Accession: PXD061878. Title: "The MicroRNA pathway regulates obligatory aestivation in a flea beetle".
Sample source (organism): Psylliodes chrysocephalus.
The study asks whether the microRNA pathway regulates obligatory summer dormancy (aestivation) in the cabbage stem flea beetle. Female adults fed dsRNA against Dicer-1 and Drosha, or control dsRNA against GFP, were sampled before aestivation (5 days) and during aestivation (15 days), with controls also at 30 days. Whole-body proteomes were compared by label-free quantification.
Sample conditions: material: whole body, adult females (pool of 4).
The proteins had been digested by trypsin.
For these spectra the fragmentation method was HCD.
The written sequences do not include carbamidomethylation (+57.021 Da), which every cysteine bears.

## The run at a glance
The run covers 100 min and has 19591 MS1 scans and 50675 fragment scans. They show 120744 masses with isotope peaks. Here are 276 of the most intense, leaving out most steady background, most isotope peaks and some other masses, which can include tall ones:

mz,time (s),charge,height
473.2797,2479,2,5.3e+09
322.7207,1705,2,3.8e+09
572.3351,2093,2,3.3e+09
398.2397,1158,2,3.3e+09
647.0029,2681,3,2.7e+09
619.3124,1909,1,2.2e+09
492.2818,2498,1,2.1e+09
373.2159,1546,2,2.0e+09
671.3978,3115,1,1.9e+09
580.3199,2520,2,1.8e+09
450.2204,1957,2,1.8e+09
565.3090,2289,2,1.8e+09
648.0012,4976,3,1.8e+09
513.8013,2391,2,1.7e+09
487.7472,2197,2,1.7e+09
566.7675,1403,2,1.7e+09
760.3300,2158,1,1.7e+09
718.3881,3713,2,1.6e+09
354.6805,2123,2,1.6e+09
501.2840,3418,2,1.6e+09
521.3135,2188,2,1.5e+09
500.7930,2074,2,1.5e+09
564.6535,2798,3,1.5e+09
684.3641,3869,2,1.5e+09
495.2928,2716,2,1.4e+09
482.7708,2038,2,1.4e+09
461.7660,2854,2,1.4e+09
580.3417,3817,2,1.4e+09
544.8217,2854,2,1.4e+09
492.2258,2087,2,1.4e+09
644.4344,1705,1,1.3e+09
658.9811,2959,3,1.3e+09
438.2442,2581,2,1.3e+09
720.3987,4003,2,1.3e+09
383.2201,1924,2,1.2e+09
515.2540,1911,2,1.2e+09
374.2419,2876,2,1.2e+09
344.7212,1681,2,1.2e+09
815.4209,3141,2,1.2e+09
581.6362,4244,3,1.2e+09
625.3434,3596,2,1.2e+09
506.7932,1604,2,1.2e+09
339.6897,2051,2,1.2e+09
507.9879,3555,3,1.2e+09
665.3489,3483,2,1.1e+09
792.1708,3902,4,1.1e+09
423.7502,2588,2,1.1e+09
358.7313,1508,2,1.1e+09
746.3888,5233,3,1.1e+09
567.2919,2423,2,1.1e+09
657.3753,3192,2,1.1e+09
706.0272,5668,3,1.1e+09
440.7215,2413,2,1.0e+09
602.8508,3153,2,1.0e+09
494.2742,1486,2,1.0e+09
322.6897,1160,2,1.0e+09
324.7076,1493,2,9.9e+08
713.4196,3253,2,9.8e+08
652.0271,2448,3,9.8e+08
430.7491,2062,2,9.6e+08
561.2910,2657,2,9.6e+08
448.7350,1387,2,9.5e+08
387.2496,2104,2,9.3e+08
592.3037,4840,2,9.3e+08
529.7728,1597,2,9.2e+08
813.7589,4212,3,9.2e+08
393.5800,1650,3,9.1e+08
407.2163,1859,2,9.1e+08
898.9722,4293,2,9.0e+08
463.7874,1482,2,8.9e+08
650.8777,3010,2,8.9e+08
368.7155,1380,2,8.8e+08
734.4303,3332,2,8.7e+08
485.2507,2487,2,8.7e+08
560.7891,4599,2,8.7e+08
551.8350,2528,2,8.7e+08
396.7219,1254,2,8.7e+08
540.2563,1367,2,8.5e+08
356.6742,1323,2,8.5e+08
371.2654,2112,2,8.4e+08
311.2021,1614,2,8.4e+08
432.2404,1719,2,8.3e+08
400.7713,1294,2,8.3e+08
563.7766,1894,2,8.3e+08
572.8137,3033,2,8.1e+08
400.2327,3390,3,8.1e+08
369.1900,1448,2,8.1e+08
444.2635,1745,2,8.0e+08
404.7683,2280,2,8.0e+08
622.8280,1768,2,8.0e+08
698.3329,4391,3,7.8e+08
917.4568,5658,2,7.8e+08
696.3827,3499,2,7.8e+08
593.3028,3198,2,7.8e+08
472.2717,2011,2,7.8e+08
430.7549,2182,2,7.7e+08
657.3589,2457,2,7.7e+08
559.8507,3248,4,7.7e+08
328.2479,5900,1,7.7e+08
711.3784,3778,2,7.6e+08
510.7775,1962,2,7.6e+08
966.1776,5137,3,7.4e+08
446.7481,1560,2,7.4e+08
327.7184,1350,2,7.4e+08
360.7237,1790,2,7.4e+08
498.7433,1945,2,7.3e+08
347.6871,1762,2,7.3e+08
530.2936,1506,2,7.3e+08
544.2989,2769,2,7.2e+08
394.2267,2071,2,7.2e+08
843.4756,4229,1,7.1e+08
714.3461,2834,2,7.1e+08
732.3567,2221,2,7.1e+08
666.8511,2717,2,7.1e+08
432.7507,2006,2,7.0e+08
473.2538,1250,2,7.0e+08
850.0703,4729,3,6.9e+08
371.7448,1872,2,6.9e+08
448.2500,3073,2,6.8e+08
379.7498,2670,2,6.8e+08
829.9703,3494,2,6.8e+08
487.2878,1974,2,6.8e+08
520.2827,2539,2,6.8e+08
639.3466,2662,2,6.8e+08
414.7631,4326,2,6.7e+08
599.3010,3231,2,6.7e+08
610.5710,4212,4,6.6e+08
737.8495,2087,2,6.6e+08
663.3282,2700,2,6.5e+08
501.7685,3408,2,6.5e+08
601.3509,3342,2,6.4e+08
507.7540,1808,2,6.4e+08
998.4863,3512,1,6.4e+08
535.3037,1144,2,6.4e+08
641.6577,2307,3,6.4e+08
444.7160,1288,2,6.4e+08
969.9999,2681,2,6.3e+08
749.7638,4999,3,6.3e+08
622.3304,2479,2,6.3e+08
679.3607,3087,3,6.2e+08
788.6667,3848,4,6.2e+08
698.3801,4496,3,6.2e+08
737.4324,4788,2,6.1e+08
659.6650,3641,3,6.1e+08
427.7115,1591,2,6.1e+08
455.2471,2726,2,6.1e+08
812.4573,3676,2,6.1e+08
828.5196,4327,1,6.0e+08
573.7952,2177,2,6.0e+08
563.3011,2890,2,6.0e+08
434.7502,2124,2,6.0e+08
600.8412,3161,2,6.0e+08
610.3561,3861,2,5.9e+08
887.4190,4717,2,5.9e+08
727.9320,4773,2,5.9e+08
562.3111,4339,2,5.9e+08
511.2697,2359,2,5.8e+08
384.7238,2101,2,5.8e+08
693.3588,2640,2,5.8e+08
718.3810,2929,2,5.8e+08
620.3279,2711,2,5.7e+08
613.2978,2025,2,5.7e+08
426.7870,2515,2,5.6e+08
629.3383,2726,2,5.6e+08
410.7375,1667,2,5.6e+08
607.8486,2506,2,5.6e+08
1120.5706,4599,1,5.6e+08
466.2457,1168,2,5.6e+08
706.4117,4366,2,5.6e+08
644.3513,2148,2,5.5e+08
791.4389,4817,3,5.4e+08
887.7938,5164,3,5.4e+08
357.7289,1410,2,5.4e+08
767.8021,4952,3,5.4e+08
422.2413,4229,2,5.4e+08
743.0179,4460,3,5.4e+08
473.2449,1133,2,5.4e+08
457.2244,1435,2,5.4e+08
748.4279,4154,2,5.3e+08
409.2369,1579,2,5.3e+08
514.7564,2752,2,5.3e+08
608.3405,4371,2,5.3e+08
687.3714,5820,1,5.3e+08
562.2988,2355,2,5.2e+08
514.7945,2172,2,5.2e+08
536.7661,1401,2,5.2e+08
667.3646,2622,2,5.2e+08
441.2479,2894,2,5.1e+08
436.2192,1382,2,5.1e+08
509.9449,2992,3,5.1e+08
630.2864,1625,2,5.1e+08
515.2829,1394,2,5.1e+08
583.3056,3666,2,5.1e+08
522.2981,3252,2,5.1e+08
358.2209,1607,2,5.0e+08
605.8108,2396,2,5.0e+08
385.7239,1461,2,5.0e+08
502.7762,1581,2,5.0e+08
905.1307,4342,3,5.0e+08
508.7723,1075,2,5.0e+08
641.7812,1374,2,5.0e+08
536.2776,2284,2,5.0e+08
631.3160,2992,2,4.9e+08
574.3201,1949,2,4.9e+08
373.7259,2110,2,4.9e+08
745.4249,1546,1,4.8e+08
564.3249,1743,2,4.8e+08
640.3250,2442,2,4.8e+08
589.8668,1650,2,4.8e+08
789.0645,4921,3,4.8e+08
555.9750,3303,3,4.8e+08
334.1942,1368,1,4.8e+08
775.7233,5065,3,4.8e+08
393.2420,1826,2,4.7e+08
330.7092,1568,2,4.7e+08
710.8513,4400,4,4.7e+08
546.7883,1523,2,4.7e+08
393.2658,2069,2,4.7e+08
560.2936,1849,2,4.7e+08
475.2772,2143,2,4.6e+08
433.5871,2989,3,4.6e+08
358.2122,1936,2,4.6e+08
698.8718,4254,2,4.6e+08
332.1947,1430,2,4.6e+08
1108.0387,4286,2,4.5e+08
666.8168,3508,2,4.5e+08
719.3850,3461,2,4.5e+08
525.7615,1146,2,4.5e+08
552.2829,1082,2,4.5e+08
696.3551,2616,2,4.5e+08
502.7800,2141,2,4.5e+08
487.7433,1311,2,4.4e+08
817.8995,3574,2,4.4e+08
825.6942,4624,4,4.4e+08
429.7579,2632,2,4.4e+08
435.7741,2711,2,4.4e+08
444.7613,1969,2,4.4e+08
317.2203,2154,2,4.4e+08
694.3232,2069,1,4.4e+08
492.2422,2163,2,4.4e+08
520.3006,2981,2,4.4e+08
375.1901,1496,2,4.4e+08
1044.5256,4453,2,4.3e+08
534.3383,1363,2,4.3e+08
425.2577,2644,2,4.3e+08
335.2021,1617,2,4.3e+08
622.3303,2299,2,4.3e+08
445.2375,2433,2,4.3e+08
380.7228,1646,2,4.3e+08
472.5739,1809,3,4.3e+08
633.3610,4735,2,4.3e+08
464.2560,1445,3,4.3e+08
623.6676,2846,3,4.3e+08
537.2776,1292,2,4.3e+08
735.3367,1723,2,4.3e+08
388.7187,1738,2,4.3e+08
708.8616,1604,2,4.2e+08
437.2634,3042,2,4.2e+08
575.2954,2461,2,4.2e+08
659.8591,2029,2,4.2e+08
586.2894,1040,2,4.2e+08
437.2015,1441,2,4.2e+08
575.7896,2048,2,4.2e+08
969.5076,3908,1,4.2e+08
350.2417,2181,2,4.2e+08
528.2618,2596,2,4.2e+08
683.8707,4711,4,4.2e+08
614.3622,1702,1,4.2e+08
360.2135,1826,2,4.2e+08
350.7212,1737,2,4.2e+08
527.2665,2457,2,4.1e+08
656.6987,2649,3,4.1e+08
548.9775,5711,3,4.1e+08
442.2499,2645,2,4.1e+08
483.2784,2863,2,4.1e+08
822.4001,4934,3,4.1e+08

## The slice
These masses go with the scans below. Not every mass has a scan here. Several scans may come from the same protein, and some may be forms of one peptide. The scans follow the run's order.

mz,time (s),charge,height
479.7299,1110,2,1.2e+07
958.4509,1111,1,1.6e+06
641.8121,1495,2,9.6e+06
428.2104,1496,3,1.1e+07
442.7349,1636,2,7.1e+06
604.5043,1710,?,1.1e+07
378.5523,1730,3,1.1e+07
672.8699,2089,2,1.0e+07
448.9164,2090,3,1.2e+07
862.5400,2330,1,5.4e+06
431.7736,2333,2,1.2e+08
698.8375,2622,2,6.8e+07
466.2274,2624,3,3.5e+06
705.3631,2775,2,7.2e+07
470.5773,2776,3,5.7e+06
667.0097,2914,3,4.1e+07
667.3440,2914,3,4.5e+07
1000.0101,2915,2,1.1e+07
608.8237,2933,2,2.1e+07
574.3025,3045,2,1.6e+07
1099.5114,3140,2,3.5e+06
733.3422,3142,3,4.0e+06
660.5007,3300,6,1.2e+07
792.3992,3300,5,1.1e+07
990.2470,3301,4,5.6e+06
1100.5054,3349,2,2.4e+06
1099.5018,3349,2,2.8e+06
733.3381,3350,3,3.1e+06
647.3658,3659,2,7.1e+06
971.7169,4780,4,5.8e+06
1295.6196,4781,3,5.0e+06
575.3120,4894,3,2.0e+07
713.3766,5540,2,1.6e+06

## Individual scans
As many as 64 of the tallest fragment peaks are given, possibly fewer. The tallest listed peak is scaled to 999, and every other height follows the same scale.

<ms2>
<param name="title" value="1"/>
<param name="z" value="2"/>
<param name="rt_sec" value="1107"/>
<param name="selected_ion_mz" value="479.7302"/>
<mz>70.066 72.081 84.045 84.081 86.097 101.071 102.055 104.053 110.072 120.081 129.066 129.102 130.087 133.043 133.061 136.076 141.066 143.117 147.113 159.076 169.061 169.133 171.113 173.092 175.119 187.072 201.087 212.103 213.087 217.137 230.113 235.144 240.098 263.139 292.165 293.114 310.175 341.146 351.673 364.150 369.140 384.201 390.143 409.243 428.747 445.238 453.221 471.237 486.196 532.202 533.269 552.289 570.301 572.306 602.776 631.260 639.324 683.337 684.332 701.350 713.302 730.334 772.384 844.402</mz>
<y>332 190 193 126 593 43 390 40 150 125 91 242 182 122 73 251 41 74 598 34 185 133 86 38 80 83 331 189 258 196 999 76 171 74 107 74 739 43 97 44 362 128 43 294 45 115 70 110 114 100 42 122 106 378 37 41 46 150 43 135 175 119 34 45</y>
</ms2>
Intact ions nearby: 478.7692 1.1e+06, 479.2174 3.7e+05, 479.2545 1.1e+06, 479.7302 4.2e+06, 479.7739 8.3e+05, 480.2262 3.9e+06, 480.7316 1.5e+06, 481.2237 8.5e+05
Sequence: EGAEYVYK
Reliability: 0.99
Protein: Vitellogenin (PSYICH_LOCUS4678, A0A9P0GB72)
Interpreted peaks:
V immonium 72.08
E-H2O immonium 84.05
K-NH3 immonium 84.08
internal-GA-CO 101.07
a_1 102.06
internal-GA 129.07
y_1-H2O 129.10
y_1-NH3 130.09
Y immonium 136.08
y_1 147.11
a_2 159.08
b_2-H2O 169.06
internal-AE-CO 173.09
b_2 187.07
internal-AE 201.09
a_3 230.11
internal-YV-CO 235.14
b_3-H2O 240.10
internal-YV 263.14
y_2-H2O 292.17
internal-EY 293.11
y_2 310.18
internal-AEY 364.15
b_4-H2O 369.14
y_3 409.24
b_5-H2O 532.20
y_4 572.31
y_5-H2O 683.34
y_5-NH3 684.33
y_5 701.35
y_6 772.38

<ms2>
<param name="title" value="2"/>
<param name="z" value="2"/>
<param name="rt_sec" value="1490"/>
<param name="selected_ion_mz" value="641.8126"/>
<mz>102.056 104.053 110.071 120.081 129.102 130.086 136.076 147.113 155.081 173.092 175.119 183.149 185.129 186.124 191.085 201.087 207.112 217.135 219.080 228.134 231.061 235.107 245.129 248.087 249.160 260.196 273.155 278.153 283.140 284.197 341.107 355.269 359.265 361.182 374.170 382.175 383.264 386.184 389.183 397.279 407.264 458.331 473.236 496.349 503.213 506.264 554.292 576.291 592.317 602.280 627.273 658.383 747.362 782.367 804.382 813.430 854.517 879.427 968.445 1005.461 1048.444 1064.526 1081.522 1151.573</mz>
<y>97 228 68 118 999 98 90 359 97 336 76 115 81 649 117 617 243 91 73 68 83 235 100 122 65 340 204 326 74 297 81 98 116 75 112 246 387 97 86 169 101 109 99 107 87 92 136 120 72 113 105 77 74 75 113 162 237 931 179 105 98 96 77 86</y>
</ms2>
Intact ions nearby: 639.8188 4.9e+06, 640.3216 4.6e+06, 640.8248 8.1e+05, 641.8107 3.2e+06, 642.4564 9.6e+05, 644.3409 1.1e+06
Sequence: MSGKPFEVEMK
Reliability: 0.99
Protein: Vitellogenin (PSYICH_LOCUS4678, A0A9P0GB72)
Interpreted peaks:
E immonium 102.06
M immonium 104.05
F immonium 120.08
y_1-H2O 129.10
y_1-NH3 130.09
y_1 147.11
a_2 191.09
b_2 219.08
internal-SGK 273.16
y_2 278.15
internal-PFE 374.17
b_4-H2O 386.18
b_7^2+ 389.18
internal-PFEV 473.24
y_4 506.26
y_10^2+ 576.29
internal-PFEVE 602.28
y_7 879.43
b_9 1005.46
y_10 1151.57

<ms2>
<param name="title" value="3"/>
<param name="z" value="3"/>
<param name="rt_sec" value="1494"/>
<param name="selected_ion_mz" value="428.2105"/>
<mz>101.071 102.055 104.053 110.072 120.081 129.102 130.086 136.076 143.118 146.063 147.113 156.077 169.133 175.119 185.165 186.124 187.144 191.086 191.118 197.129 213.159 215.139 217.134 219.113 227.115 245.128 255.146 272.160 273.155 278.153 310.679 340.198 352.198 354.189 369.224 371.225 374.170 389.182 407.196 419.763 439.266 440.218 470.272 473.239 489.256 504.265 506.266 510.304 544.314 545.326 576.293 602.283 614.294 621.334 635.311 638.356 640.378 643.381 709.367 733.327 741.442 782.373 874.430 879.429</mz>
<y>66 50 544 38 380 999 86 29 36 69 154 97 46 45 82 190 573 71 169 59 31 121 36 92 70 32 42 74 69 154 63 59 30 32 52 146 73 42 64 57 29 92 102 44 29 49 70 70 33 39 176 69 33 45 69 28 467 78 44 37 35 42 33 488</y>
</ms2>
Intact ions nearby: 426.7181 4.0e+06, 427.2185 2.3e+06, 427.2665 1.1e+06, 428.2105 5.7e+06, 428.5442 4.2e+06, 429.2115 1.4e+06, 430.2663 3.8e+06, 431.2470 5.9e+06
The same neutral mass as scan 2, in a different charge state and at about the same time. Shared peaks include that scan's b_7^2+, y_1, y_2, y_4, y_7 and y_10^2+.
Sequence: MSGKPFEVEMK
Reliability: 0.99
Protein: Vitellogenin (PSYICH_LOCUS4678, A0A9P0GB72)
Interpreted peaks:
E immonium 102.06
M immonium 104.05
F immonium 120.08
y_1-H2O 129.10
y_1-NH3 130.09
y_1 147.11
a_2 191.09
internal-SGK-H2O 255.15
internal-SGK 273.16
y_2 278.15
internal-PFE 374.17
b_7^2+ 389.18
y_3 407.20
y_7^2+ 440.22
internal-PFEV 473.24
y_8^2+ 504.27
y_4 506.27
y_10^2+ 576.29
internal-PFEVE 602.28
y_5 635.31
internal-PFEVEM 733.33
y_6 782.37
y_7 879.43

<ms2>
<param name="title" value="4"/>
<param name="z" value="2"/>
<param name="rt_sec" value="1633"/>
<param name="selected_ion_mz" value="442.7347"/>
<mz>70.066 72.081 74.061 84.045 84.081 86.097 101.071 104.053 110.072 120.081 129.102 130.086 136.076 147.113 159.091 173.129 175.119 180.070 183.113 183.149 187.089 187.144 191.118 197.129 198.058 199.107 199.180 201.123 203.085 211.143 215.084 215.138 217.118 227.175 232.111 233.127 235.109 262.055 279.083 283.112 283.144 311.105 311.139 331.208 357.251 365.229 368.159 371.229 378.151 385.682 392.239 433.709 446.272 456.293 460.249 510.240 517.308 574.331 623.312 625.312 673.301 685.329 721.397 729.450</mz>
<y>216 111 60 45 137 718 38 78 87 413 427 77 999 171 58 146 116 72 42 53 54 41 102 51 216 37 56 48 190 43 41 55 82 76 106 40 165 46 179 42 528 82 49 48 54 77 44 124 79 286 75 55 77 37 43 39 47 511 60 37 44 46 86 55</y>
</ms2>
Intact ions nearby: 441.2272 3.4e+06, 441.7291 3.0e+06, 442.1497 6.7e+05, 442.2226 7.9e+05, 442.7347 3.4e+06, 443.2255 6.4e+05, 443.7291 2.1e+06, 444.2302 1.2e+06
Sequence: YFGATIGR
Reliability: 0.99
Protein: Aldose 1-epimerase (PSYICH_LOCUS1922, A0A9P0CJ94)
Interpreted peaks:
T immonium 74.06
L/I immonium 86.10
F immonium 120.08
Y immonium 136.08
y_1 175.12
internal-TI-CO 187.14
internal-TI-H2O 197.13
internal-TI 215.14
a_2 283.14
b_2 311.14
b_3 368.16
y_4 446.27
y_5 517.31
y_6 574.33
y_7 721.40

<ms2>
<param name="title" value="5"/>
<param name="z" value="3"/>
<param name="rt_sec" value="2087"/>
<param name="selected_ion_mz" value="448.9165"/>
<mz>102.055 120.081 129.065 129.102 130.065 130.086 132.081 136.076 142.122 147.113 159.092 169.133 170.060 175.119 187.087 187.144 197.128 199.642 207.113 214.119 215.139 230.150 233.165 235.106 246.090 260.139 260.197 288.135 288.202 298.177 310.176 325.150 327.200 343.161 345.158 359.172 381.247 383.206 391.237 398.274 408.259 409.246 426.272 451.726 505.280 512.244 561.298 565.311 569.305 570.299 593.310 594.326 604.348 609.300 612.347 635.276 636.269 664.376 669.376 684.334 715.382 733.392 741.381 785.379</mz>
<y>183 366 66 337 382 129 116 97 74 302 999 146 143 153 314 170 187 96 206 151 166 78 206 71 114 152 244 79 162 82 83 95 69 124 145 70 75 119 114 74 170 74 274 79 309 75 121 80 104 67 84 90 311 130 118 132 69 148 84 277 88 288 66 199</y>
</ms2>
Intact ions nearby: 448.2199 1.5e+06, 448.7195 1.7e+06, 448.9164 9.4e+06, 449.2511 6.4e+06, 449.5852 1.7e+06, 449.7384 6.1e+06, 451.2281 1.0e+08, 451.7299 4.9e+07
Sequence: KTPVWEVNMIK
Reliability: 0.99
Protein: Vitellogenin (PSYICH_LOCUS4678, A0A9P0GB72)
Interpreted peaks:
E immonium 102.06
y_1-H2O 129.10
y_1-NH3 130.09
y_1 147.11
W immonium 159.09
b_2 230.15
y_2 260.20
internal-TPV 298.18
b_3-NH3 310.18
internal-EVN-H2O 325.15
b_3 327.20
internal-EVN 343.16
internal-VNM 345.16
internal-NMI 359.17
internal-PVW 383.21
y_3 391.24
a_4 398.27
b_4-H2O 408.26
b_4-NH3 409.25
b_4 426.27
y_7-NH3^2+ 451.73
y_4 505.28
y_5 604.35
b_5 612.35
y_6-H2O 715.38
y_6 733.39

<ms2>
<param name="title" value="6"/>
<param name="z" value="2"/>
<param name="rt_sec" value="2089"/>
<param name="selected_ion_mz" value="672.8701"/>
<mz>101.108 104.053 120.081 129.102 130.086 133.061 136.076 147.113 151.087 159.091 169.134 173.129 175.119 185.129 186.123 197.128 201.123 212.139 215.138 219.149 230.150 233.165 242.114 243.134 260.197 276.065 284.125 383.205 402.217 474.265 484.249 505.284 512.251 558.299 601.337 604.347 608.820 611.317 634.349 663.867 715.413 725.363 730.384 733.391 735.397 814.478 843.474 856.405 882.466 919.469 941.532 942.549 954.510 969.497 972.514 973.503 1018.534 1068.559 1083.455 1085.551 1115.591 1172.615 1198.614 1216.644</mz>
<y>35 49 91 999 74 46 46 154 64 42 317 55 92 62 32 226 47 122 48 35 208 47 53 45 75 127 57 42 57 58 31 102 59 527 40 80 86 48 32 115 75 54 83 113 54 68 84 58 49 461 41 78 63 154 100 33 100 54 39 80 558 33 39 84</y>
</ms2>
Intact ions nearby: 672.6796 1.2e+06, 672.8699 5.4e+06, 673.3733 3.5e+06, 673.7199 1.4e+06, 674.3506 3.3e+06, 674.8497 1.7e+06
The same neutral mass as scan 5, at another charge and at about the same time. Shared peaks include that scan's b_2, y_1, y_2, y_4, y_5 and y_6.
Sequence: KTPVWEVNMIK
Reliability: 0.99
Protein: Vitellogenin (PSYICH_LOCUS4678, A0A9P0GB72)
Interpreted peaks:
a_1 101.11
M immonium 104.05
y_1-H2O 129.10
y_1-NH3 130.09
y_1 147.11
W immonium 159.09
internal-PV-CO 169.13
internal-PV 197.13
b_2-H2O 212.14
b_2 230.15
y_2 260.20
internal-PVW 383.21
y_4 505.28
internal-PVWE 512.25
y_9^2+ 558.30
y_5 604.35
y_10^2+ 608.82
internal-PVWEV 611.32
precursor-H2O^2+ 663.87
internal-PVWEVN 725.36
y_6 733.39
y_7 919.47
b_8 954.51
y_8 1018.53
b_9 1085.55
y_9 1115.59
y_10 1216.64

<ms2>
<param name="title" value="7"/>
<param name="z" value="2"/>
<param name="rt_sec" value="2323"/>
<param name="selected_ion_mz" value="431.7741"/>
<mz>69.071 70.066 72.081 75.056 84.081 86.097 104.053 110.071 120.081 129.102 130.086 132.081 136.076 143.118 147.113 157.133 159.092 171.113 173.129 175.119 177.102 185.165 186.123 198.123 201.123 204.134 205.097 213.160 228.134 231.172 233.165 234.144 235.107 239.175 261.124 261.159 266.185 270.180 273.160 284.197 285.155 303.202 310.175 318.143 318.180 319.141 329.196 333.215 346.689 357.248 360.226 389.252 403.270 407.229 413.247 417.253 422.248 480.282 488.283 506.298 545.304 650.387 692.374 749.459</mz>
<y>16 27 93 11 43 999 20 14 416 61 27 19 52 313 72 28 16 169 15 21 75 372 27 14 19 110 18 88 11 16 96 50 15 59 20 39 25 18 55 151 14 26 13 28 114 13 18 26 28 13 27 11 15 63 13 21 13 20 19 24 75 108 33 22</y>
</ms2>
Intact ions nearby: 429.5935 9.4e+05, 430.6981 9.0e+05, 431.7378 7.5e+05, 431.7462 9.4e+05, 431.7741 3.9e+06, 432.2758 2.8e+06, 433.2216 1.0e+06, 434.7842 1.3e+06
Sequence: IVGLFVSK
Reliability: 0.99
Protein: Vitellogenin (PSYICH_LOCUS4678, A0A9P0GB72)
Interpreted peaks:
V immonium 72.08
K-NH3 immonium 84.08
L/I immonium 86.10
F immonium 120.08
y_1-H2O 129.10
y_1-NH3 130.09
internal-GL-CO 143.12
y_1 147.11
internal-GL 171.11
a_2 185.17
b_2 213.16
internal-LF-CO 233.17
y_2 234.14
internal-LF 261.16
b_3 270.18
internal-GLF 318.18
y_3 333.22
internal-LFV 360.23
y_4 480.28
y_6 650.39
y_7 749.46

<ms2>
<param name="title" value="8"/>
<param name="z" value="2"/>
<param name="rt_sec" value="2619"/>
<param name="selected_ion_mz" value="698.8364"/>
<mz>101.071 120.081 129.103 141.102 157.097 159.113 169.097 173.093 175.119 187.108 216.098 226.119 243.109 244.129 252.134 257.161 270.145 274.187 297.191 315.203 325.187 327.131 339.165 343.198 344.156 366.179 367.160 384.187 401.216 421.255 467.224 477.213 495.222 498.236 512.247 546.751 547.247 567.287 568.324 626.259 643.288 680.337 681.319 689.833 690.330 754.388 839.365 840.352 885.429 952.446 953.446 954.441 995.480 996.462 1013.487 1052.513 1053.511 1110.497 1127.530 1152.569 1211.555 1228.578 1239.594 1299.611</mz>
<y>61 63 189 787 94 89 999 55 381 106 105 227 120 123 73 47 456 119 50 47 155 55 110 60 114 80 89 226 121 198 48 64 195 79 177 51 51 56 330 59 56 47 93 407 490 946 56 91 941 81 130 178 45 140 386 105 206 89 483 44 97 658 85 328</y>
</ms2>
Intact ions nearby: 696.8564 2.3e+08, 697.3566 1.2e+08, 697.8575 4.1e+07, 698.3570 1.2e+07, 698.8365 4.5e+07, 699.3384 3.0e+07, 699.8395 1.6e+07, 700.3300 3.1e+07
Sequence: PATNQMGEFFVR
Reliability: 0.99
Protein: Vitellogenin (PSYICH_LOCUS4678, A0A9P0GB72)
Interpreted peaks:
Q immonium 101.07
F immonium 120.08
a_2 141.10
b_2 169.10
internal-AT 173.09
y_1 175.12
internal-TN 216.10
internal-NQ 243.11
b_3-H2O 252.13
y_2-NH3 257.16
b_3 270.15
y_2 274.19
internal-TNQ 344.16
b_4-H2O 366.18
b_4-NH3 367.16
b_4 384.19
y_3 421.26
b_5-NH3 495.22
y_8-H2O^2+ 498.24
b_5 512.25
y_4 568.32
b_6-NH3 626.26
b_6 643.29
y_5-NH3 680.34
precursor-H2O^2+ 689.83
precursor-NH3^2+ 690.33
y_6 754.39
y_7 885.43
y_8-H2O 995.48
y_8-NH3 996.46
y_8 1013.49
y_9-NH3 1110.50
y_9 1127.53
y_10-NH3 1211.56
y_10 1228.58
y_11 1299.61

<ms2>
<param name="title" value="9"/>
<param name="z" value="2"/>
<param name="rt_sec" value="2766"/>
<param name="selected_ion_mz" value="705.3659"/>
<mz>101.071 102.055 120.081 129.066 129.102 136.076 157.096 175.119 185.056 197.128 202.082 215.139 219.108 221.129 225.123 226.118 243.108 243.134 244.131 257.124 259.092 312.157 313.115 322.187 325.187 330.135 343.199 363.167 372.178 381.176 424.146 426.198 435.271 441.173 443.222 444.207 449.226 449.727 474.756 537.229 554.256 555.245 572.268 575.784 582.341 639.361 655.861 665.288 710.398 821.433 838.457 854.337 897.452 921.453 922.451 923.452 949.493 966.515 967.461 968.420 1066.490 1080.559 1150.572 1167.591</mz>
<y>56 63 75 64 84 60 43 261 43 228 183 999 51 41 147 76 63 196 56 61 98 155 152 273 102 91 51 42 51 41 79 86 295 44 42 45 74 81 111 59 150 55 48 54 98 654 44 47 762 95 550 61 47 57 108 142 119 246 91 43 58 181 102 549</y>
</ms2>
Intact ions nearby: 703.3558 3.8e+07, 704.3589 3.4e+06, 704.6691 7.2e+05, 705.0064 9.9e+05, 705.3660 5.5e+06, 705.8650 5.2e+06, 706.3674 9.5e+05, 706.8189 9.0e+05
Sequence: EISNQQAGFLFR
Reliability: 0.99
Protein: Vitellogenin (PSYICH_LOCUS4678, A0A9P0GB72)
Interpreted peaks:
Q immonium 101.07
a_1 102.06
F immonium 120.08
internal-AG 129.07
y_1 175.12
internal-SN 202.08
a_2 215.14
b_2-H2O 225.12
internal-NQ 243.11
b_2 243.13
internal-QQ 257.12
b_3-H2O 312.16
y_2 322.19
b_4-H2O 426.20
y_3 435.27
internal-ISNQ 443.22
b_4 444.21
b_5-H2O 554.26
b_5-NH3 555.25
b_5 572.27
y_10-NH3^2+ 575.78
y_4 582.34
y_5 639.36
y_6 710.40
y_7-NH3 821.43
y_7 838.46
y_8-NH3 949.49
y_8 966.52
y_9 1080.56
y_10-NH3 1150.57
y_10 1167.59

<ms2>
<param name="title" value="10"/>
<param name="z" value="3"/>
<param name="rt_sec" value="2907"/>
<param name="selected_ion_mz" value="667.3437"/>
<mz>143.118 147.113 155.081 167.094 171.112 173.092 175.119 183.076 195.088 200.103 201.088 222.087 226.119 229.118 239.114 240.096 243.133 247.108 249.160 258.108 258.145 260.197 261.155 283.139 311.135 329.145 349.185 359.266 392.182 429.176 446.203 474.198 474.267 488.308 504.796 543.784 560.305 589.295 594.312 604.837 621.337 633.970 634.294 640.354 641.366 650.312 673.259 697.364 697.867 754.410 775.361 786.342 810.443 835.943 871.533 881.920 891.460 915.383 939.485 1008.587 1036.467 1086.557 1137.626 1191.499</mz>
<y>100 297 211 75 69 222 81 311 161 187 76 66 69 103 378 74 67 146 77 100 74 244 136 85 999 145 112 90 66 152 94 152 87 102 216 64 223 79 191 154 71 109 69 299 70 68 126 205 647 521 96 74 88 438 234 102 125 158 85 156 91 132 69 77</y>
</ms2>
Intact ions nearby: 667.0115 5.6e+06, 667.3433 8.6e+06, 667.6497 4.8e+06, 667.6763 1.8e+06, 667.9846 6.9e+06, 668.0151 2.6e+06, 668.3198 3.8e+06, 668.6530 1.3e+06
Sequence: EAQYLDAAEHGNVIEVIK selected as M+1
Reliability: 0.99
Protein: Vitellogenin (PSYICH_LOCUS4678, A0A9P0GB72)
Interpreted peaks:
y_1 147.11
internal-HG-CO 167.09
a_2 173.09
b_2-H2O 183.08
internal-HG 195.09
internal-AQ 200.10
b_2 201.09
internal-LD 229.12
internal-IE 243.13
internal-DAA 258.11
y_2 260.20
b_3-H2O 311.14
b_3 329.15
y_3 359.27
internal-YLD 392.18
b_4-H2O 474.20
y_4 488.31
y_9^2+ 504.80
y_11^2+ 604.84
y_12^2+ 640.35
y_13^2+ 697.87
y_14^2+ 754.41
y_15^2+ 835.94
y_8 871.53
y_16-NH3^2+ 891.46
y_9 1008.59
y_10 1137.63

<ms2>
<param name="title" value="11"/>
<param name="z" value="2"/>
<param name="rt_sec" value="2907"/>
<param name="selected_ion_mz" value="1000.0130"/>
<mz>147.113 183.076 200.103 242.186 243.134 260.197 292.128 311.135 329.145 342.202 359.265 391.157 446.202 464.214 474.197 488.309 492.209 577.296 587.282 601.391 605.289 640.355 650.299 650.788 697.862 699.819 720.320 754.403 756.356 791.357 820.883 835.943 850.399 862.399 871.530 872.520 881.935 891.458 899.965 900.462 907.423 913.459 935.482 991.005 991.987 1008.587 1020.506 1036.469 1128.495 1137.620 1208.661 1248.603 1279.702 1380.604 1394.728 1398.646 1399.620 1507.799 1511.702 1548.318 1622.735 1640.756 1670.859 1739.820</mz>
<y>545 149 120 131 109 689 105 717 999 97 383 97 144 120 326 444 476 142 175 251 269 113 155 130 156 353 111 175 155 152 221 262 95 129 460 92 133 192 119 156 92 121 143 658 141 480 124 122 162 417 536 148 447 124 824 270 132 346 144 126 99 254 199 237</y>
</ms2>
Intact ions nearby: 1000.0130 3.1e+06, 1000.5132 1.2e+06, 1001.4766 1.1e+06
Sequence: EAQYLDAAEHGNVIEVIK
Reliability: 0.99
Protein: Vitellogenin (PSYICH_LOCUS4678, A0A9P0GB72)
Interpreted peaks:
y_1 147.11
b_2-H2O 183.08
internal-AQ 200.10
y_2-H2O 242.19
internal-IE 243.13
y_2 260.20
internal-QY 292.13
b_3-H2O 311.14
b_3 329.15
internal-VIE 342.20
y_3 359.27
a_4 464.21
b_4-H2O 474.20
y_4 488.31
b_4 492.21
a_5 577.30
b_5-H2O 587.28
y_5 601.39
b_5 605.29
y_12^2+ 640.36
y_13^2+ 697.86
b_13^2+ 699.82
b_6 720.32
y_14^2+ 754.40
b_14^2+ 756.36
b_7 791.36
b_15^2+ 820.88
y_15^2+ 835.94
b_8 862.40
y_8 871.53
y_16-NH3^2+ 891.46
y_16^2+ 899.97
y_16^2+ M+1 900.46
y_17^2+ 935.48
precursor-H2O^2+ 991.01
y_9 1008.59
b_10 1128.50
y_10 1137.62
y_11 1208.66
y_12 1279.70
b_13-H2O 1380.60
y_13 1394.73
b_13 1398.65
y_14 1507.80
b_14 1511.70
b_15-H2O 1622.74
b_15 1640.76
y_15 1670.86
b_16 1739.82

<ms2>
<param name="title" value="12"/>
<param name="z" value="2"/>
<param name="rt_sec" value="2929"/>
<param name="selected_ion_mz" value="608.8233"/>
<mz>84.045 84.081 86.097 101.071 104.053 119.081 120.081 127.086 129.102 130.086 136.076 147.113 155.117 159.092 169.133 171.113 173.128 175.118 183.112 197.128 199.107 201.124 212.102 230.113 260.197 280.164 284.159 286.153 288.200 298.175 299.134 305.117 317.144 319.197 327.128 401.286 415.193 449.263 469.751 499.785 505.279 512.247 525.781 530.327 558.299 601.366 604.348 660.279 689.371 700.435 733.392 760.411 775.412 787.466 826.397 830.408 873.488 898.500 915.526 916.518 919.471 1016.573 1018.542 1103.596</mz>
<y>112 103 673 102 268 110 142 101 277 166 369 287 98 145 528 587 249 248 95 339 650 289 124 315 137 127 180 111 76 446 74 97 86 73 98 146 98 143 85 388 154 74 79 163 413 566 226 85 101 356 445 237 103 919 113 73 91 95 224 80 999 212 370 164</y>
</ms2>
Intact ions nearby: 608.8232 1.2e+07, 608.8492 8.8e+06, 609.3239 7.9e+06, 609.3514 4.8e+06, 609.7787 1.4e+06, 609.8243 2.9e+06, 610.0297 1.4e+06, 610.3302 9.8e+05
Against scan 6, this peptide measures about 128.09 Da lighter. Shared peaks include scan 6's y_1, y_2, y_4, y_5, y_6, y_7, y_8 and y_9^2+.
Sequence: TPVWEVNMIK
Reliability: 0.99
Protein: Vitellogenin (PSYICH_LOCUS4678, A0A9P0GB72)
Interpreted peaks:
E-H2O immonium 84.05
K-NH3 immonium 84.08
L/I immonium 86.10
M immonium 104.05
y_1-H2O 129.10
y_1-NH3 130.09
y_1 147.11
W immonium 159.09
internal-PV-CO 169.13
a_2 171.11
internal-PV 197.13
b_2 199.11
y_2 260.20
b_3-H2O 280.16
internal-VW 286.15
b_3 298.18
y_4 505.28
internal-PVWE 512.25
y_9^2+ 558.30
y_5 604.35
y_6 733.39
y_7 919.47
y_8 1018.54
Probably mixed in: LSTQSVAELLR, 2+, precursor 608.85. Ions: y_1 175.12, b_2 201.12, y_2 288.20, y_3 401.29, y_4 530.33, y_5 601.37, y_6 700.44, y_7 787.47, y_8 915.53, y_9 1016.57

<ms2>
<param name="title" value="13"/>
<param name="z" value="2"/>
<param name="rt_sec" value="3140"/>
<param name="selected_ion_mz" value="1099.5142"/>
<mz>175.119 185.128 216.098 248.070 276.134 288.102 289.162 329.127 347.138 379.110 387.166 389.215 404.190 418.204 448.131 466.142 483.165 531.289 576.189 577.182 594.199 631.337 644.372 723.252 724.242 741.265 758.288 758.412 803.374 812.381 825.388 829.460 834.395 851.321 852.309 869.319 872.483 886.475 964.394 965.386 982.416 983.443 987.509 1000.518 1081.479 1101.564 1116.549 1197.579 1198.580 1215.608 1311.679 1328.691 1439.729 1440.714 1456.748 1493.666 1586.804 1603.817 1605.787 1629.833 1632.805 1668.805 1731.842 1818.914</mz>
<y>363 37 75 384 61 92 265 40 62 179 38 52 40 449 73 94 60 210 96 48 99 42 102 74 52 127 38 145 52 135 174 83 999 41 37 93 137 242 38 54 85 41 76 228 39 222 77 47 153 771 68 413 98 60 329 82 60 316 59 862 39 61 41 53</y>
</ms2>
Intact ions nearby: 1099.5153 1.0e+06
Sequence: SCMSQFQINTNGANLIENR selected as M+1
Reliability: 0.99
Protein: Vitellogenin (PSYICH_LOCUS4678, A0A9P0GB72)
Interpreted peaks:
y_1 175.12
internal-SQ 216.10
b_2 248.07
internal-QF 276.13
y_2 289.16
internal-MSQ-H2O 329.13
internal-MSQ 347.14
b_3 379.11
internal-FQI 389.22
internal-QFQ 404.19
y_3 418.20
b_4-H2O 448.13
b_4 466.14
y_4 531.29
b_5-H2O 576.19
b_5 594.20
y_5 644.37
b_6-H2O 723.25
b_6-NH3 724.24
b_6 741.27
y_6 758.41
y_7 829.46
b_7-H2O 851.32
b_7-NH3 852.31
y_8 886.48
b_8-H2O 964.39
b_8-NH3 965.39
b_8 982.42
y_9 1000.52
y_10 1101.56
y_11-NH3 1198.58
y_11 1215.61
y_12 1328.69
y_13-NH3 1439.73
y_13 1456.75
y_14-NH3 1586.80
y_14 1603.82
y_16 1818.91

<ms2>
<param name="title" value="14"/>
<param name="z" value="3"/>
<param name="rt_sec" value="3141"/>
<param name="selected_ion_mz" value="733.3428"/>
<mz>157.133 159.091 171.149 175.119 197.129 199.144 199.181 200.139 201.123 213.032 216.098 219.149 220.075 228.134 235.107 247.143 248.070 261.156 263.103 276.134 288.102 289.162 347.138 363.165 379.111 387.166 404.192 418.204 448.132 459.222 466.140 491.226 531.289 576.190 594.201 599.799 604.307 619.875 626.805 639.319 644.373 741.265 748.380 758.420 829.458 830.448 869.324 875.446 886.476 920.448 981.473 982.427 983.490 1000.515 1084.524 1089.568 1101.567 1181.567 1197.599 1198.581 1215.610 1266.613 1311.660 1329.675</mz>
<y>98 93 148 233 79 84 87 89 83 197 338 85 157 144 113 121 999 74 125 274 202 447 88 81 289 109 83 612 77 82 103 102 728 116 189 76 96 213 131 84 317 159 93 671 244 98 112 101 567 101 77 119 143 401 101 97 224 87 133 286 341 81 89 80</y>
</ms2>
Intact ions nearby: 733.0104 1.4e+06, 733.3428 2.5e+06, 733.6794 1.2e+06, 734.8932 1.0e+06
Sequence: SCMSQFQINTNGANLIENR selected as M+1
Reliability: 0.99
Protein: Vitellogenin (PSYICH_LOCUS4678, A0A9P0GB72)
Interpreted peaks:
y_1 175.12
internal-IN-CO 200.14
internal-SQ 216.10
a_2 220.08
internal-IN 228.13
b_2 248.07
internal-QF 276.13
y_2 289.16
internal-MSQ 347.14
internal-SQF 363.17
b_3 379.11
internal-QFQ 404.19
y_3 418.20
b_4-H2O 448.13
b_4 466.14
internal-SQFQ 491.23
y_4 531.29
b_5-H2O 576.19
b_5 594.20
y_11-NH3^2+ 599.80
y_5 644.37
b_6 741.27
y_6 758.42
y_7 829.46
b_7 869.32
y_8 886.48
y_9-NH3 983.49
y_9 1000.52
y_10 1101.57
y_11-H2O 1197.60
y_11-NH3 1198.58
y_11 1215.61
y_12-NH3 1311.66

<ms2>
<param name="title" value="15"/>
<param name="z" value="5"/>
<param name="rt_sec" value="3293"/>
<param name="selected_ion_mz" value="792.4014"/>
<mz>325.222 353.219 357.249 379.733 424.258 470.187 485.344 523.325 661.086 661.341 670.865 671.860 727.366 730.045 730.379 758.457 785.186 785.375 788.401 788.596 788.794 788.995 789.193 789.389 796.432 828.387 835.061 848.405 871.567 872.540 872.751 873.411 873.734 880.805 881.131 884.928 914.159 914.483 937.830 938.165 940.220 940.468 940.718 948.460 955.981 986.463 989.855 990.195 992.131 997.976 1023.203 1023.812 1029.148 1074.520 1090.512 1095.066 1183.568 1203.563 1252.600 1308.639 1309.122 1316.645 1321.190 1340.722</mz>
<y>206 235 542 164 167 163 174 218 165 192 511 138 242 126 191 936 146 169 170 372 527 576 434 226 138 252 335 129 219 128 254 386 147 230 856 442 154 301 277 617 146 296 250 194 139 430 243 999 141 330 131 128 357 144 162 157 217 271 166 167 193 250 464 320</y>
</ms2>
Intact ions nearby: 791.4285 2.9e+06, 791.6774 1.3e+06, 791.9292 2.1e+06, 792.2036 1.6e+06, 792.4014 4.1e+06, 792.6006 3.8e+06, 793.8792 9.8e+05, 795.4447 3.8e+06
Sequence: AQITRPEYDEIHSDLPEWNAHIPEDQLSWKPLK selected as M+2
Reliability: 0.85
Not ruled out: AQITRPEYDEIHSDLPEWN[+0.9840]AHIPEDQLSWKPLK selected as M+1, 0.10
Protein: Vitellogenin (PSYICH_LOCUS4678, A0A9P0GB72)
Interpreted peaks (best match):
y_3 357.25
y_6^2+ 379.73
internal-PEDQ 470.19
y_4 485.34
y_11^2+ 670.87
y_18^3+ 730.05
y_18^3+ M+1 730.38
y_6 758.46
precursor-H2O^5+ 788.40
precursor-NH3^5+ 788.60
precursor-NH3^5+ M+1 788.79
precursor-NH3^5+ M+2 789.00
precursor-NH3^5+ M+3 789.19
b_7 796.43
b_14^2+ 828.39
b_21^3+ 835.06
b_22^3+ 872.75
b_15^2+ 884.93
b_25^3+ 986.46
b_17^2+ 997.98
b_26^3+ 1029.15
b_9 1074.52
b_20^2+ 1183.57
b_10 1203.56
b_22^2+ 1308.64
b_11 1316.65
y_11 1340.72

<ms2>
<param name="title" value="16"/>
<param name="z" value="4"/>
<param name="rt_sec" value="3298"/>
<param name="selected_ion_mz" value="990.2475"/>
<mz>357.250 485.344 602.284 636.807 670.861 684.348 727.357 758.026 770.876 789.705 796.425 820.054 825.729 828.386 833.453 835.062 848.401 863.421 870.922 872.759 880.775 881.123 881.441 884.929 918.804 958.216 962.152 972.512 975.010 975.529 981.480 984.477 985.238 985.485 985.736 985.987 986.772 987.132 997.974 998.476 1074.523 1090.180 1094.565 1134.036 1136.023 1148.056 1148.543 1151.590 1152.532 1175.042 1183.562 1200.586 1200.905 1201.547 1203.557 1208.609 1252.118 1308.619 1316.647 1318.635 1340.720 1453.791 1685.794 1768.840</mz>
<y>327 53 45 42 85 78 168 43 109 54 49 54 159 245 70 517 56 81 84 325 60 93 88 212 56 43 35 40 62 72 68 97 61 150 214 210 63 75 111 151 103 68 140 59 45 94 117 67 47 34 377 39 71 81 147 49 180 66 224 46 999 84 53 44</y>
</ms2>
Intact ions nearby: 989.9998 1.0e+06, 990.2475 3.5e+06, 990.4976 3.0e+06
Sequence: AQITRPEYDEIHSDLPEWNAHIPEDQLSWKPLK selected as M+2
Reliability: 0.90
Protein: Vitellogenin (PSYICH_LOCUS4678, A0A9P0GB72)
Interpreted peaks:
y_3 357.25
y_4 485.34
b_10^2+ 602.28
y_11^2+ 670.86
b_12^2+ 727.36
b_13^2+ 770.88
b_7 796.43
b_14^2+ 828.39
b_21^3+ 835.06
b_22^3+ 872.76
y_22^3+ 880.78
b_15^2+ 884.93
y_16-H2O^2+ 972.51
precursor-H2O^4+ 985.24
precursor-NH3^4+ 985.49
precursor-NH3^4+ M+1 985.74
precursor-NH3^4+ M+2 985.99
b_17^2+ 997.97
b_17^2+ M+1 998.48
b_9 1074.52
y_18^2+ 1094.57
b_19^2+ 1148.06
b_20-NH3^2+ 1175.04
b_20^2+ 1183.56
b_30^3+ 1200.59
b_10 1203.56
y_20^2+ 1208.61
y_21^2+ 1252.12
b_22^2+ 1308.62
b_11 1316.65
y_11 1340.72
y_12 1453.79
b_15 1768.84

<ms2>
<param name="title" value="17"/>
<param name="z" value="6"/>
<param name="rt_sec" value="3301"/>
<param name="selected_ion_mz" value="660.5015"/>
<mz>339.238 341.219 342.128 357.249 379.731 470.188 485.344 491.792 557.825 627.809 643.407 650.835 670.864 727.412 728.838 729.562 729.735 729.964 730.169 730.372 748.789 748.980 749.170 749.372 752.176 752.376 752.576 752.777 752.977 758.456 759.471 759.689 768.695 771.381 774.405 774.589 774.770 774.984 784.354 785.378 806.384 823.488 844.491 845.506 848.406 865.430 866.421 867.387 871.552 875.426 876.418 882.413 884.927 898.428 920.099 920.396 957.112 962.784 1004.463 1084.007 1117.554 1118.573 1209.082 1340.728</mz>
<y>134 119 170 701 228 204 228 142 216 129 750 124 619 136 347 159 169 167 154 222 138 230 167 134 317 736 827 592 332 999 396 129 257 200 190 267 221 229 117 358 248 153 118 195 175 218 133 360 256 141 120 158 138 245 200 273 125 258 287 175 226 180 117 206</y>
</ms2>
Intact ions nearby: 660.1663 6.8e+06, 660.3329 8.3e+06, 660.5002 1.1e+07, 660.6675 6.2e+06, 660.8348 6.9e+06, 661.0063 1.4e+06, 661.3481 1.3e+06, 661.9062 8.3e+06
Sequence: AQITRPEYDEIHSDLPEWNAHIPEDQLSWKPLK selected as M+2
Reliability: 0.85
Protein: Vitellogenin (PSYICH_LOCUS4678, A0A9P0GB72)
Interpreted peaks:
y_3-H2O 339.24
internal-PED 342.13
y_3 357.25
y_6^2+ 379.73
internal-PEDQ 470.19
y_4 485.34
y_8-NH3^2+ 491.79
y_11^2+ 670.86
y_12^2+ 727.41
y_6 758.46
b_15-NH3^2+ 876.42
b_15^2+ 884.93
y_11 1340.73

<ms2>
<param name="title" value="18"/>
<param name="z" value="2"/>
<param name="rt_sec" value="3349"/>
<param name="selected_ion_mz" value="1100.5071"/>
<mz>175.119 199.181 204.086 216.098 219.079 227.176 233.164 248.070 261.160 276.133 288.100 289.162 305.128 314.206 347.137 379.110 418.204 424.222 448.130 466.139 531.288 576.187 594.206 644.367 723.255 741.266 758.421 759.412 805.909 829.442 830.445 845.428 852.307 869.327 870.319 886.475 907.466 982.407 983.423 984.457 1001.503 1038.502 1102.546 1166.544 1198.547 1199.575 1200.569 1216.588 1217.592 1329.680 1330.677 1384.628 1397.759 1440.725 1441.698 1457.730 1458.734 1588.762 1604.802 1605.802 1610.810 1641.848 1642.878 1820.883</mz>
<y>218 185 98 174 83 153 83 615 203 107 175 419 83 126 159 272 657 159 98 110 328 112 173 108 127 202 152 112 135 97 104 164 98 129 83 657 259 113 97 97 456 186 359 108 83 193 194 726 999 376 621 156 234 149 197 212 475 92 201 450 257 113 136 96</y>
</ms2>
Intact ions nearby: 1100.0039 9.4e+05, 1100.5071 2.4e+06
Sequence: SCMSQFQINTN[+0.9840]GANLIENR selected as M+2
Reliability: 0.90
Protein: Vitellogenin (PSYICH_LOCUS4678, A0A9P0GB72)
Interpreted peaks:
y_1 175.12
internal-LI-CO 199.18
internal-SQ 216.10
internal-MS 219.08
internal-LI 227.18
b_2 248.07
internal-QF 276.13
y_2 289.16
internal-MSQ 347.14
b_3 379.11
y_3 418.20
b_4-H2O 448.13
b_4 466.14
y_4 531.29
b_5-H2O 576.19
b_5 594.21
y_5 644.37
b_6-H2O 723.26
b_6 741.27
y_6 758.42
y_7 829.44
y_7 M+1 830.45
b_7-NH3 852.31
b_7 869.33
y_8 886.48
b_8 982.41
y_9 1001.50
y_10 1102.55
y_11-NH3 1199.58
y_11-NH3 M+1 1200.57
y_11 1216.59
y_11 M+1 1217.59
y_12 1329.68
y_12 M+1 1330.68
y_13-NH3 1440.73
y_13 1457.73
y_13 M+1 1458.73
y_14 1604.80
y_14 M+1 1605.80

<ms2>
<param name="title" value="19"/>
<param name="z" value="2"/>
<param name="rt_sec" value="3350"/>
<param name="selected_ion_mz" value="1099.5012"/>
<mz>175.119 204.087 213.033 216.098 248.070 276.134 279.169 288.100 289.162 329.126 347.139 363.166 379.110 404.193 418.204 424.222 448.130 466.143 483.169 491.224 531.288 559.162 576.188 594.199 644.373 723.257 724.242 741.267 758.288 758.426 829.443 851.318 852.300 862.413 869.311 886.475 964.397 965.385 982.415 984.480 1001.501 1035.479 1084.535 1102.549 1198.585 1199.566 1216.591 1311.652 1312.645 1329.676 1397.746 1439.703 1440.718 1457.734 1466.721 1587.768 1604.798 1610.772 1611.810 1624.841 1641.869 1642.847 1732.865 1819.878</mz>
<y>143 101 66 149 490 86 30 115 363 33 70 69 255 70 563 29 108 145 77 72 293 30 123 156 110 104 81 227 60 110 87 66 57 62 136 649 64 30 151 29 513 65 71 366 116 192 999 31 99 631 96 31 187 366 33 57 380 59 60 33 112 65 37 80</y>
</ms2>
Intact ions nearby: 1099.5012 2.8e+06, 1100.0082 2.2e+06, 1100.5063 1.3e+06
Sequence: SCMSQFQINTN[+0.9840]GANLIENR
Reliability: 0.99
Protein: Vitellogenin (PSYICH_LOCUS4678, A0A9P0GB72)
Interpreted peaks:
y_1 175.12
internal-SQ 216.10
b_2 248.07
internal-QF 276.13
y_2 289.16
internal-MSQ-H2O 329.13
internal-MSQ 347.14
internal-SQF 363.17
b_3 379.11
internal-QFQ 404.19
y_3 418.20
b_4-H2O 448.13
b_4 466.14
internal-SQFQ 491.22
y_4 531.29
b_5-H2O 576.19
b_5 594.20
y_5 644.37
b_6-H2O 723.26
b_6-NH3 724.24
b_6 741.27
b_7-H2O 851.32
b_7-NH3 852.30
y_8 886.48
b_8-H2O 964.40
b_8-NH3 965.39
b_8 982.42
y_9-NH3 984.48
y_9 1001.50
y_10-H2O 1084.54
y_10 1102.55
y_11-H2O 1198.59
y_11-NH3 1199.57
y_11 1216.59
y_12-NH3 1312.65
y_12 1329.68
y_13-NH3 1440.72
y_13 1457.73
y_14-NH3 1587.77
y_14 1604.80
y_15 1732.87
y_16 1819.88

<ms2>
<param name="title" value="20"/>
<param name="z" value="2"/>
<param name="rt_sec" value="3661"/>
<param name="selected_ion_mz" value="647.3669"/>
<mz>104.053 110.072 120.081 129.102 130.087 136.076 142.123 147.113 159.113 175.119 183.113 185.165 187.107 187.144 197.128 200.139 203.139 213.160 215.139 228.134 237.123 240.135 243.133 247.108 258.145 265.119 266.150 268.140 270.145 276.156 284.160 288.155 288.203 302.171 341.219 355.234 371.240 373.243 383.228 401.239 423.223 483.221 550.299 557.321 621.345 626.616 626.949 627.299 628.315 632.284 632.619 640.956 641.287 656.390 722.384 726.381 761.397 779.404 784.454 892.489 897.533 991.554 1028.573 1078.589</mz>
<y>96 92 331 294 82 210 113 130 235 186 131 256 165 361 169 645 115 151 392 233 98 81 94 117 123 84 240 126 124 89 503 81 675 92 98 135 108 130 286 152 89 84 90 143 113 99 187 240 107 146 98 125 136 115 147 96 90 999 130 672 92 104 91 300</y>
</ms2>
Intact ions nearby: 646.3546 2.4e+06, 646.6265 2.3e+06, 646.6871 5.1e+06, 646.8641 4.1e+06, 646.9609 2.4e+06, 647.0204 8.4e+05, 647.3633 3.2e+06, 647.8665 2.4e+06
Sequence: LTSVLGTAFDLR selected as M+1
Reliability: 0.99
Protein: Aldose 1-epimerase (PSYICH_LOCUS1922, A0A9P0CJ94)
Interpreted peaks:
F immonium 120.08
internal-SV-CO 159.11
y_1 175.12
internal-VL-CO 185.17
internal-SV 187.11
a_2 187.14
b_2-H2O 197.13
internal-VL 213.16
b_2 215.14
internal-TSV-H2O 270.15
b_3-H2O 284.16
internal-TSV 288.16
y_2 288.20
b_3 302.17
a_4 373.24
b_4-H2O 383.23
b_4 401.24
y_4 550.30
y_6 722.38
y_7-H2O 761.40
y_7 779.40
y_8 892.49
y_9 991.55
y_10 1078.59

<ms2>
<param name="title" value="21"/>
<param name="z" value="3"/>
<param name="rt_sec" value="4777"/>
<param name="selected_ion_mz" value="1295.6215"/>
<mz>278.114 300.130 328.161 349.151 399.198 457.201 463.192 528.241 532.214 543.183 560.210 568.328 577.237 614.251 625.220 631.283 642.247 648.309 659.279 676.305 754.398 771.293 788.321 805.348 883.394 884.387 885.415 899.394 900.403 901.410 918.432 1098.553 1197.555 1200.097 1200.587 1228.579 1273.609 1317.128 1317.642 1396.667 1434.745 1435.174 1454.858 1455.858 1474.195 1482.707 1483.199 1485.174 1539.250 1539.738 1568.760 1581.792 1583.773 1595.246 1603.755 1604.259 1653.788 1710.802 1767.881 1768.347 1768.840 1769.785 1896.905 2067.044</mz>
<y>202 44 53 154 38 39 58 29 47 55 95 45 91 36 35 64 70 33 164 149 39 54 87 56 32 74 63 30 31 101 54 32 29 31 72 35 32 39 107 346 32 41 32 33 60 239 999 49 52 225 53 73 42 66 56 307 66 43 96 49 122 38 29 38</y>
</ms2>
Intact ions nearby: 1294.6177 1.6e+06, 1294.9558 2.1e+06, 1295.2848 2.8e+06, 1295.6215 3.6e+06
Sequence: NYANNVELPAYSFGFEGLQ[+0.9840]WGKPATNQMGEFFVR selected as M+2
Reliability: 0.45
Not ruled out: NYANNVELPAYSFGFEGLQWGKPATNQMGEFFVR selected as M+3, 0.40
Protein: Vitellogenin (PSYICH_LOCUS4678, A0A9P0GB72)
Interpreted peaks (best match):
b_2 278.11
internal-ANN 300.13
internal-NNV 328.16
b_3 349.15
internal-ANNV 399.20
internal-NNVE 457.20
b_4 463.19
b_5-NH3 560.21
y_4 568.33
b_5 577.24
a_6 648.31
b_6-NH3 659.28
b_6 676.31
y_6 754.40
b_7-NH3 788.32
b_7 805.35
y_7 885.42
b_8-NH3 901.41
b_8 918.43
y_21^2+ 1200.59
y_10 1228.58
y_23^2+ 1317.64
y_12 1396.67
y_26-H2O^2+ 1474.20
y_26^2+ 1483.20
y_27^2+ 1539.74
y_14 1581.79
y_28-H2O^2+ 1595.25
y_28^2+ 1604.26
y_29^2+ 1653.79
y_30^2+ 1710.80
y_15 1767.88
y_16 1896.91
y_18 2067.04

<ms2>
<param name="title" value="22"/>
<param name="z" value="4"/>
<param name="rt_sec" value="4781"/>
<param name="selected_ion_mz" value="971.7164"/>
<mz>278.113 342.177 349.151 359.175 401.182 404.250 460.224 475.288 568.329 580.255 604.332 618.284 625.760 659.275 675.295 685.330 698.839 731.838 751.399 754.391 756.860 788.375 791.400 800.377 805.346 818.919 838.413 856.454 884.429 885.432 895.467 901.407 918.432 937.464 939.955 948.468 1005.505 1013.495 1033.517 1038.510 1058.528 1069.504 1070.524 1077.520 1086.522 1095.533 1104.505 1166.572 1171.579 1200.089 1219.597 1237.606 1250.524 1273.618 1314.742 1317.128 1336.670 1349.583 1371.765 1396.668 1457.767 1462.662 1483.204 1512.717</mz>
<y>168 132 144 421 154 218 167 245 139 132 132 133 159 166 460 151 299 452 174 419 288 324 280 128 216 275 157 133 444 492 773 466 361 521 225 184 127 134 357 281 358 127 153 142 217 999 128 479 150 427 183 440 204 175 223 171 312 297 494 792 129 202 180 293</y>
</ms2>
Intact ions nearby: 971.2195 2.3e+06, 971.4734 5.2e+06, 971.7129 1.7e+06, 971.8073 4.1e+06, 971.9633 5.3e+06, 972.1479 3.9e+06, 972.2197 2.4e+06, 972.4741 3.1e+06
Sequence: NYANNVELPAYSFGFEGLQWGKPATNQMGEFFVR selected as M+2
Reliability: 0.99
Protein: Vitellogenin (PSYICH_LOCUS4678, A0A9P0GB72)
Interpreted peaks:
b_2 278.11
b_3 349.15
y_4 568.33
b_6-NH3 659.28
y_12^2+ 698.84
y_6 754.39
y_14^2+ 791.40
b_7 805.35
y_15^2+ 884.43
y_7 885.43
b_8-NH3 901.41
b_8 918.43
y_16-NH3^2+ 939.96
y_16^2+ 948.47
y_8 1013.50
y_18^2+ 1033.52
a_10 1058.53
y_28^3+ 1069.50
b_10 1086.52
y_20^2+ 1171.58
y_21^2+ 1200.09
y_22^2+ 1273.62
y_23^2+ 1317.13
y_12 1396.67

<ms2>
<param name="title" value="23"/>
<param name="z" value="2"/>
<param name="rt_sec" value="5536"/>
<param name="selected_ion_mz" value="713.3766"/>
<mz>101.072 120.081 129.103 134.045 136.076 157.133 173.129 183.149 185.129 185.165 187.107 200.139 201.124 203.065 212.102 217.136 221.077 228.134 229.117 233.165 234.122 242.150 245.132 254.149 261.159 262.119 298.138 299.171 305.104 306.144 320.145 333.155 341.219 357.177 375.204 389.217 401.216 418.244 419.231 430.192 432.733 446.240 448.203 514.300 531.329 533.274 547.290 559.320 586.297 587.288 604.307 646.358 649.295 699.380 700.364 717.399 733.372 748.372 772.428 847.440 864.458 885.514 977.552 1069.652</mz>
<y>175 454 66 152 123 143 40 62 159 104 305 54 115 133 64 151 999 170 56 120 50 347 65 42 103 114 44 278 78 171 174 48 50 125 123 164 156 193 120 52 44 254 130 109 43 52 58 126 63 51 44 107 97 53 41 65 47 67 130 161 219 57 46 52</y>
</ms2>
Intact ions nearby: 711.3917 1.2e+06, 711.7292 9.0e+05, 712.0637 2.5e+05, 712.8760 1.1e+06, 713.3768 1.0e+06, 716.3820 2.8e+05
Sequence: TVSRFTWTNANK selected as M+1
Reliability: 0.60
Protein: Aldose 1-epimerase (PSYICH_LOCUS1922, A0A9P0CJ94), if the peptide is right
Interpreted peaks:
F immonium 120.08
y_1-H2O 129.10
a_2 173.13
b_2 201.12
y_2 261.16
y_4 446.24
y_5 547.29
y_10-NH3^2+ 604.31
y_6 733.37

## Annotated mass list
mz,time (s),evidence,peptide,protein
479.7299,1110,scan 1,EGAEYVYK,Vitellogenin (A0A9P0GB72)
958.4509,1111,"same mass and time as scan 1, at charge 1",EGAEYVYK,Vitellogenin (A0A9P0GB72)
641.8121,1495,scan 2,MSGKPFEVEMK,Vitellogenin (A0A9P0GB72)
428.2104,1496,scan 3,MSGKPFEVEMK,Vitellogenin (A0A9P0GB72)
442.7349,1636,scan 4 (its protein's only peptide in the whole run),YFGATIGR,Aldose 1-epimerase (A0A9P0CJ94) (rests on one peptide)
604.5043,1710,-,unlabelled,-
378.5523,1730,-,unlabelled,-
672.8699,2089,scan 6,KTPVWEVNMIK,Vitellogenin (A0A9P0GB72)
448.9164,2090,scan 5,KTPVWEVNMIK,Vitellogenin (A0A9P0GB72)
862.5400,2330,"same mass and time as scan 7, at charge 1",IVGLFVSK,Vitellogenin (A0A9P0GB72)
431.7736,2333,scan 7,IVGLFVSK,Vitellogenin (A0A9P0GB72)
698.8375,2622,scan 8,PATNQMGEFFVR,Vitellogenin (A0A9P0GB72)
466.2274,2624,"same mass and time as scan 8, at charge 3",PATNQMGEFFVR,Vitellogenin (A0A9P0GB72)
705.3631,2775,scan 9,EISNQQAGFLFR,Vitellogenin (A0A9P0GB72)
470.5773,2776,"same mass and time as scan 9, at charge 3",EISNQQAGFLFR,Vitellogenin (A0A9P0GB72)
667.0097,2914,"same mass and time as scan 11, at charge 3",EAQYLDAAEHGNVIEVIK,Vitellogenin (A0A9P0GB72)
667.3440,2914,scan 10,EAQYLDAAEHGNVIEVIK selected as M+1,Vitellogenin (A0A9P0GB72)
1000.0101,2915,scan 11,EAQYLDAAEHGNVIEVIK,Vitellogenin (A0A9P0GB72)
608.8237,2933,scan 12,TPVWEVNMIK,Vitellogenin (A0A9P0GB72)
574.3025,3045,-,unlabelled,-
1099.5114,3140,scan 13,SCMSQFQINTNGANLIENR selected as M+1,Vitellogenin (A0A9P0GB72)
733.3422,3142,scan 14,SCMSQFQINTNGANLIENR selected as M+1,Vitellogenin (A0A9P0GB72)
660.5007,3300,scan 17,AQITRPEYDEIHSDLPEWNAHIPEDQLSWKPLK selected as M+2,Vitellogenin (A0A9P0GB72)
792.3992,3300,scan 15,AQITRPEYDEIHSDLPEWNAHIPEDQLSWKPLK selected as M+2,Vitellogenin (A0A9P0GB72)
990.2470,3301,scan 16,AQITRPEYDEIHSDLPEWNAHIPEDQLSWKPLK selected as M+2,Vitellogenin (A0A9P0GB72)
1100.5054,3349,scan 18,SCMSQFQINTN[+0.9840]GANLIENR selected as M+2,Vitellogenin (A0A9P0GB72)
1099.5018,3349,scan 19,SCMSQFQINTN[+0.9840]GANLIENR,Vitellogenin (A0A9P0GB72)
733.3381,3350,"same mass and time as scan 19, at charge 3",SCMSQFQINTN[+0.9840]GANLIENR,Vitellogenin (A0A9P0GB72)
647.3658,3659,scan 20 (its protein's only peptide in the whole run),LTSVLGTAFDLR selected as M+1,Aldose 1-epimerase (A0A9P0CJ94) (rests on one peptide)
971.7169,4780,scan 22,NYANNVELPAYSFGFEGLQWGKPATNQMGEFFVR selected as M+2,Vitellogenin (A0A9P0GB72)
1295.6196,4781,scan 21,NYANNVELPAYSFGFEGLQ[+0.9840]WGKPATNQMGEFFVR selected as M+2 (uncertain),Vitellogenin (A0A9P0GB72)
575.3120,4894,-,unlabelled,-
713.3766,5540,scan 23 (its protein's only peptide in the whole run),TVSRFTWTNANK selected as M+1 (uncertain),"Aldose 1-epimerase (A0A9P0CJ94), if the peptide is right (rests on one peptide)"

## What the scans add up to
- Scans 1, 2, 3, 5, 6, 7, 8, 9, 10, 11, 12, 13, 14, 15, 16, 17, 18, 19, 21 and 22: 11 peptides of Vitellogenin (PSYICH_LOCUS4678, A0A9P0GB72). These scans cover residues 24-31, 42-53, 68-111, 115-152, 199-216 and 219-252 of its 1793 residues.
- Scans 4 and 20: 2 peptides of Aldose 1-epimerase (PSYICH_LOCUS1922, A0A9P0CJ94). These scans cover residues 79-86 and 224-235 of its 357 residues. Scan 23 may belong here too.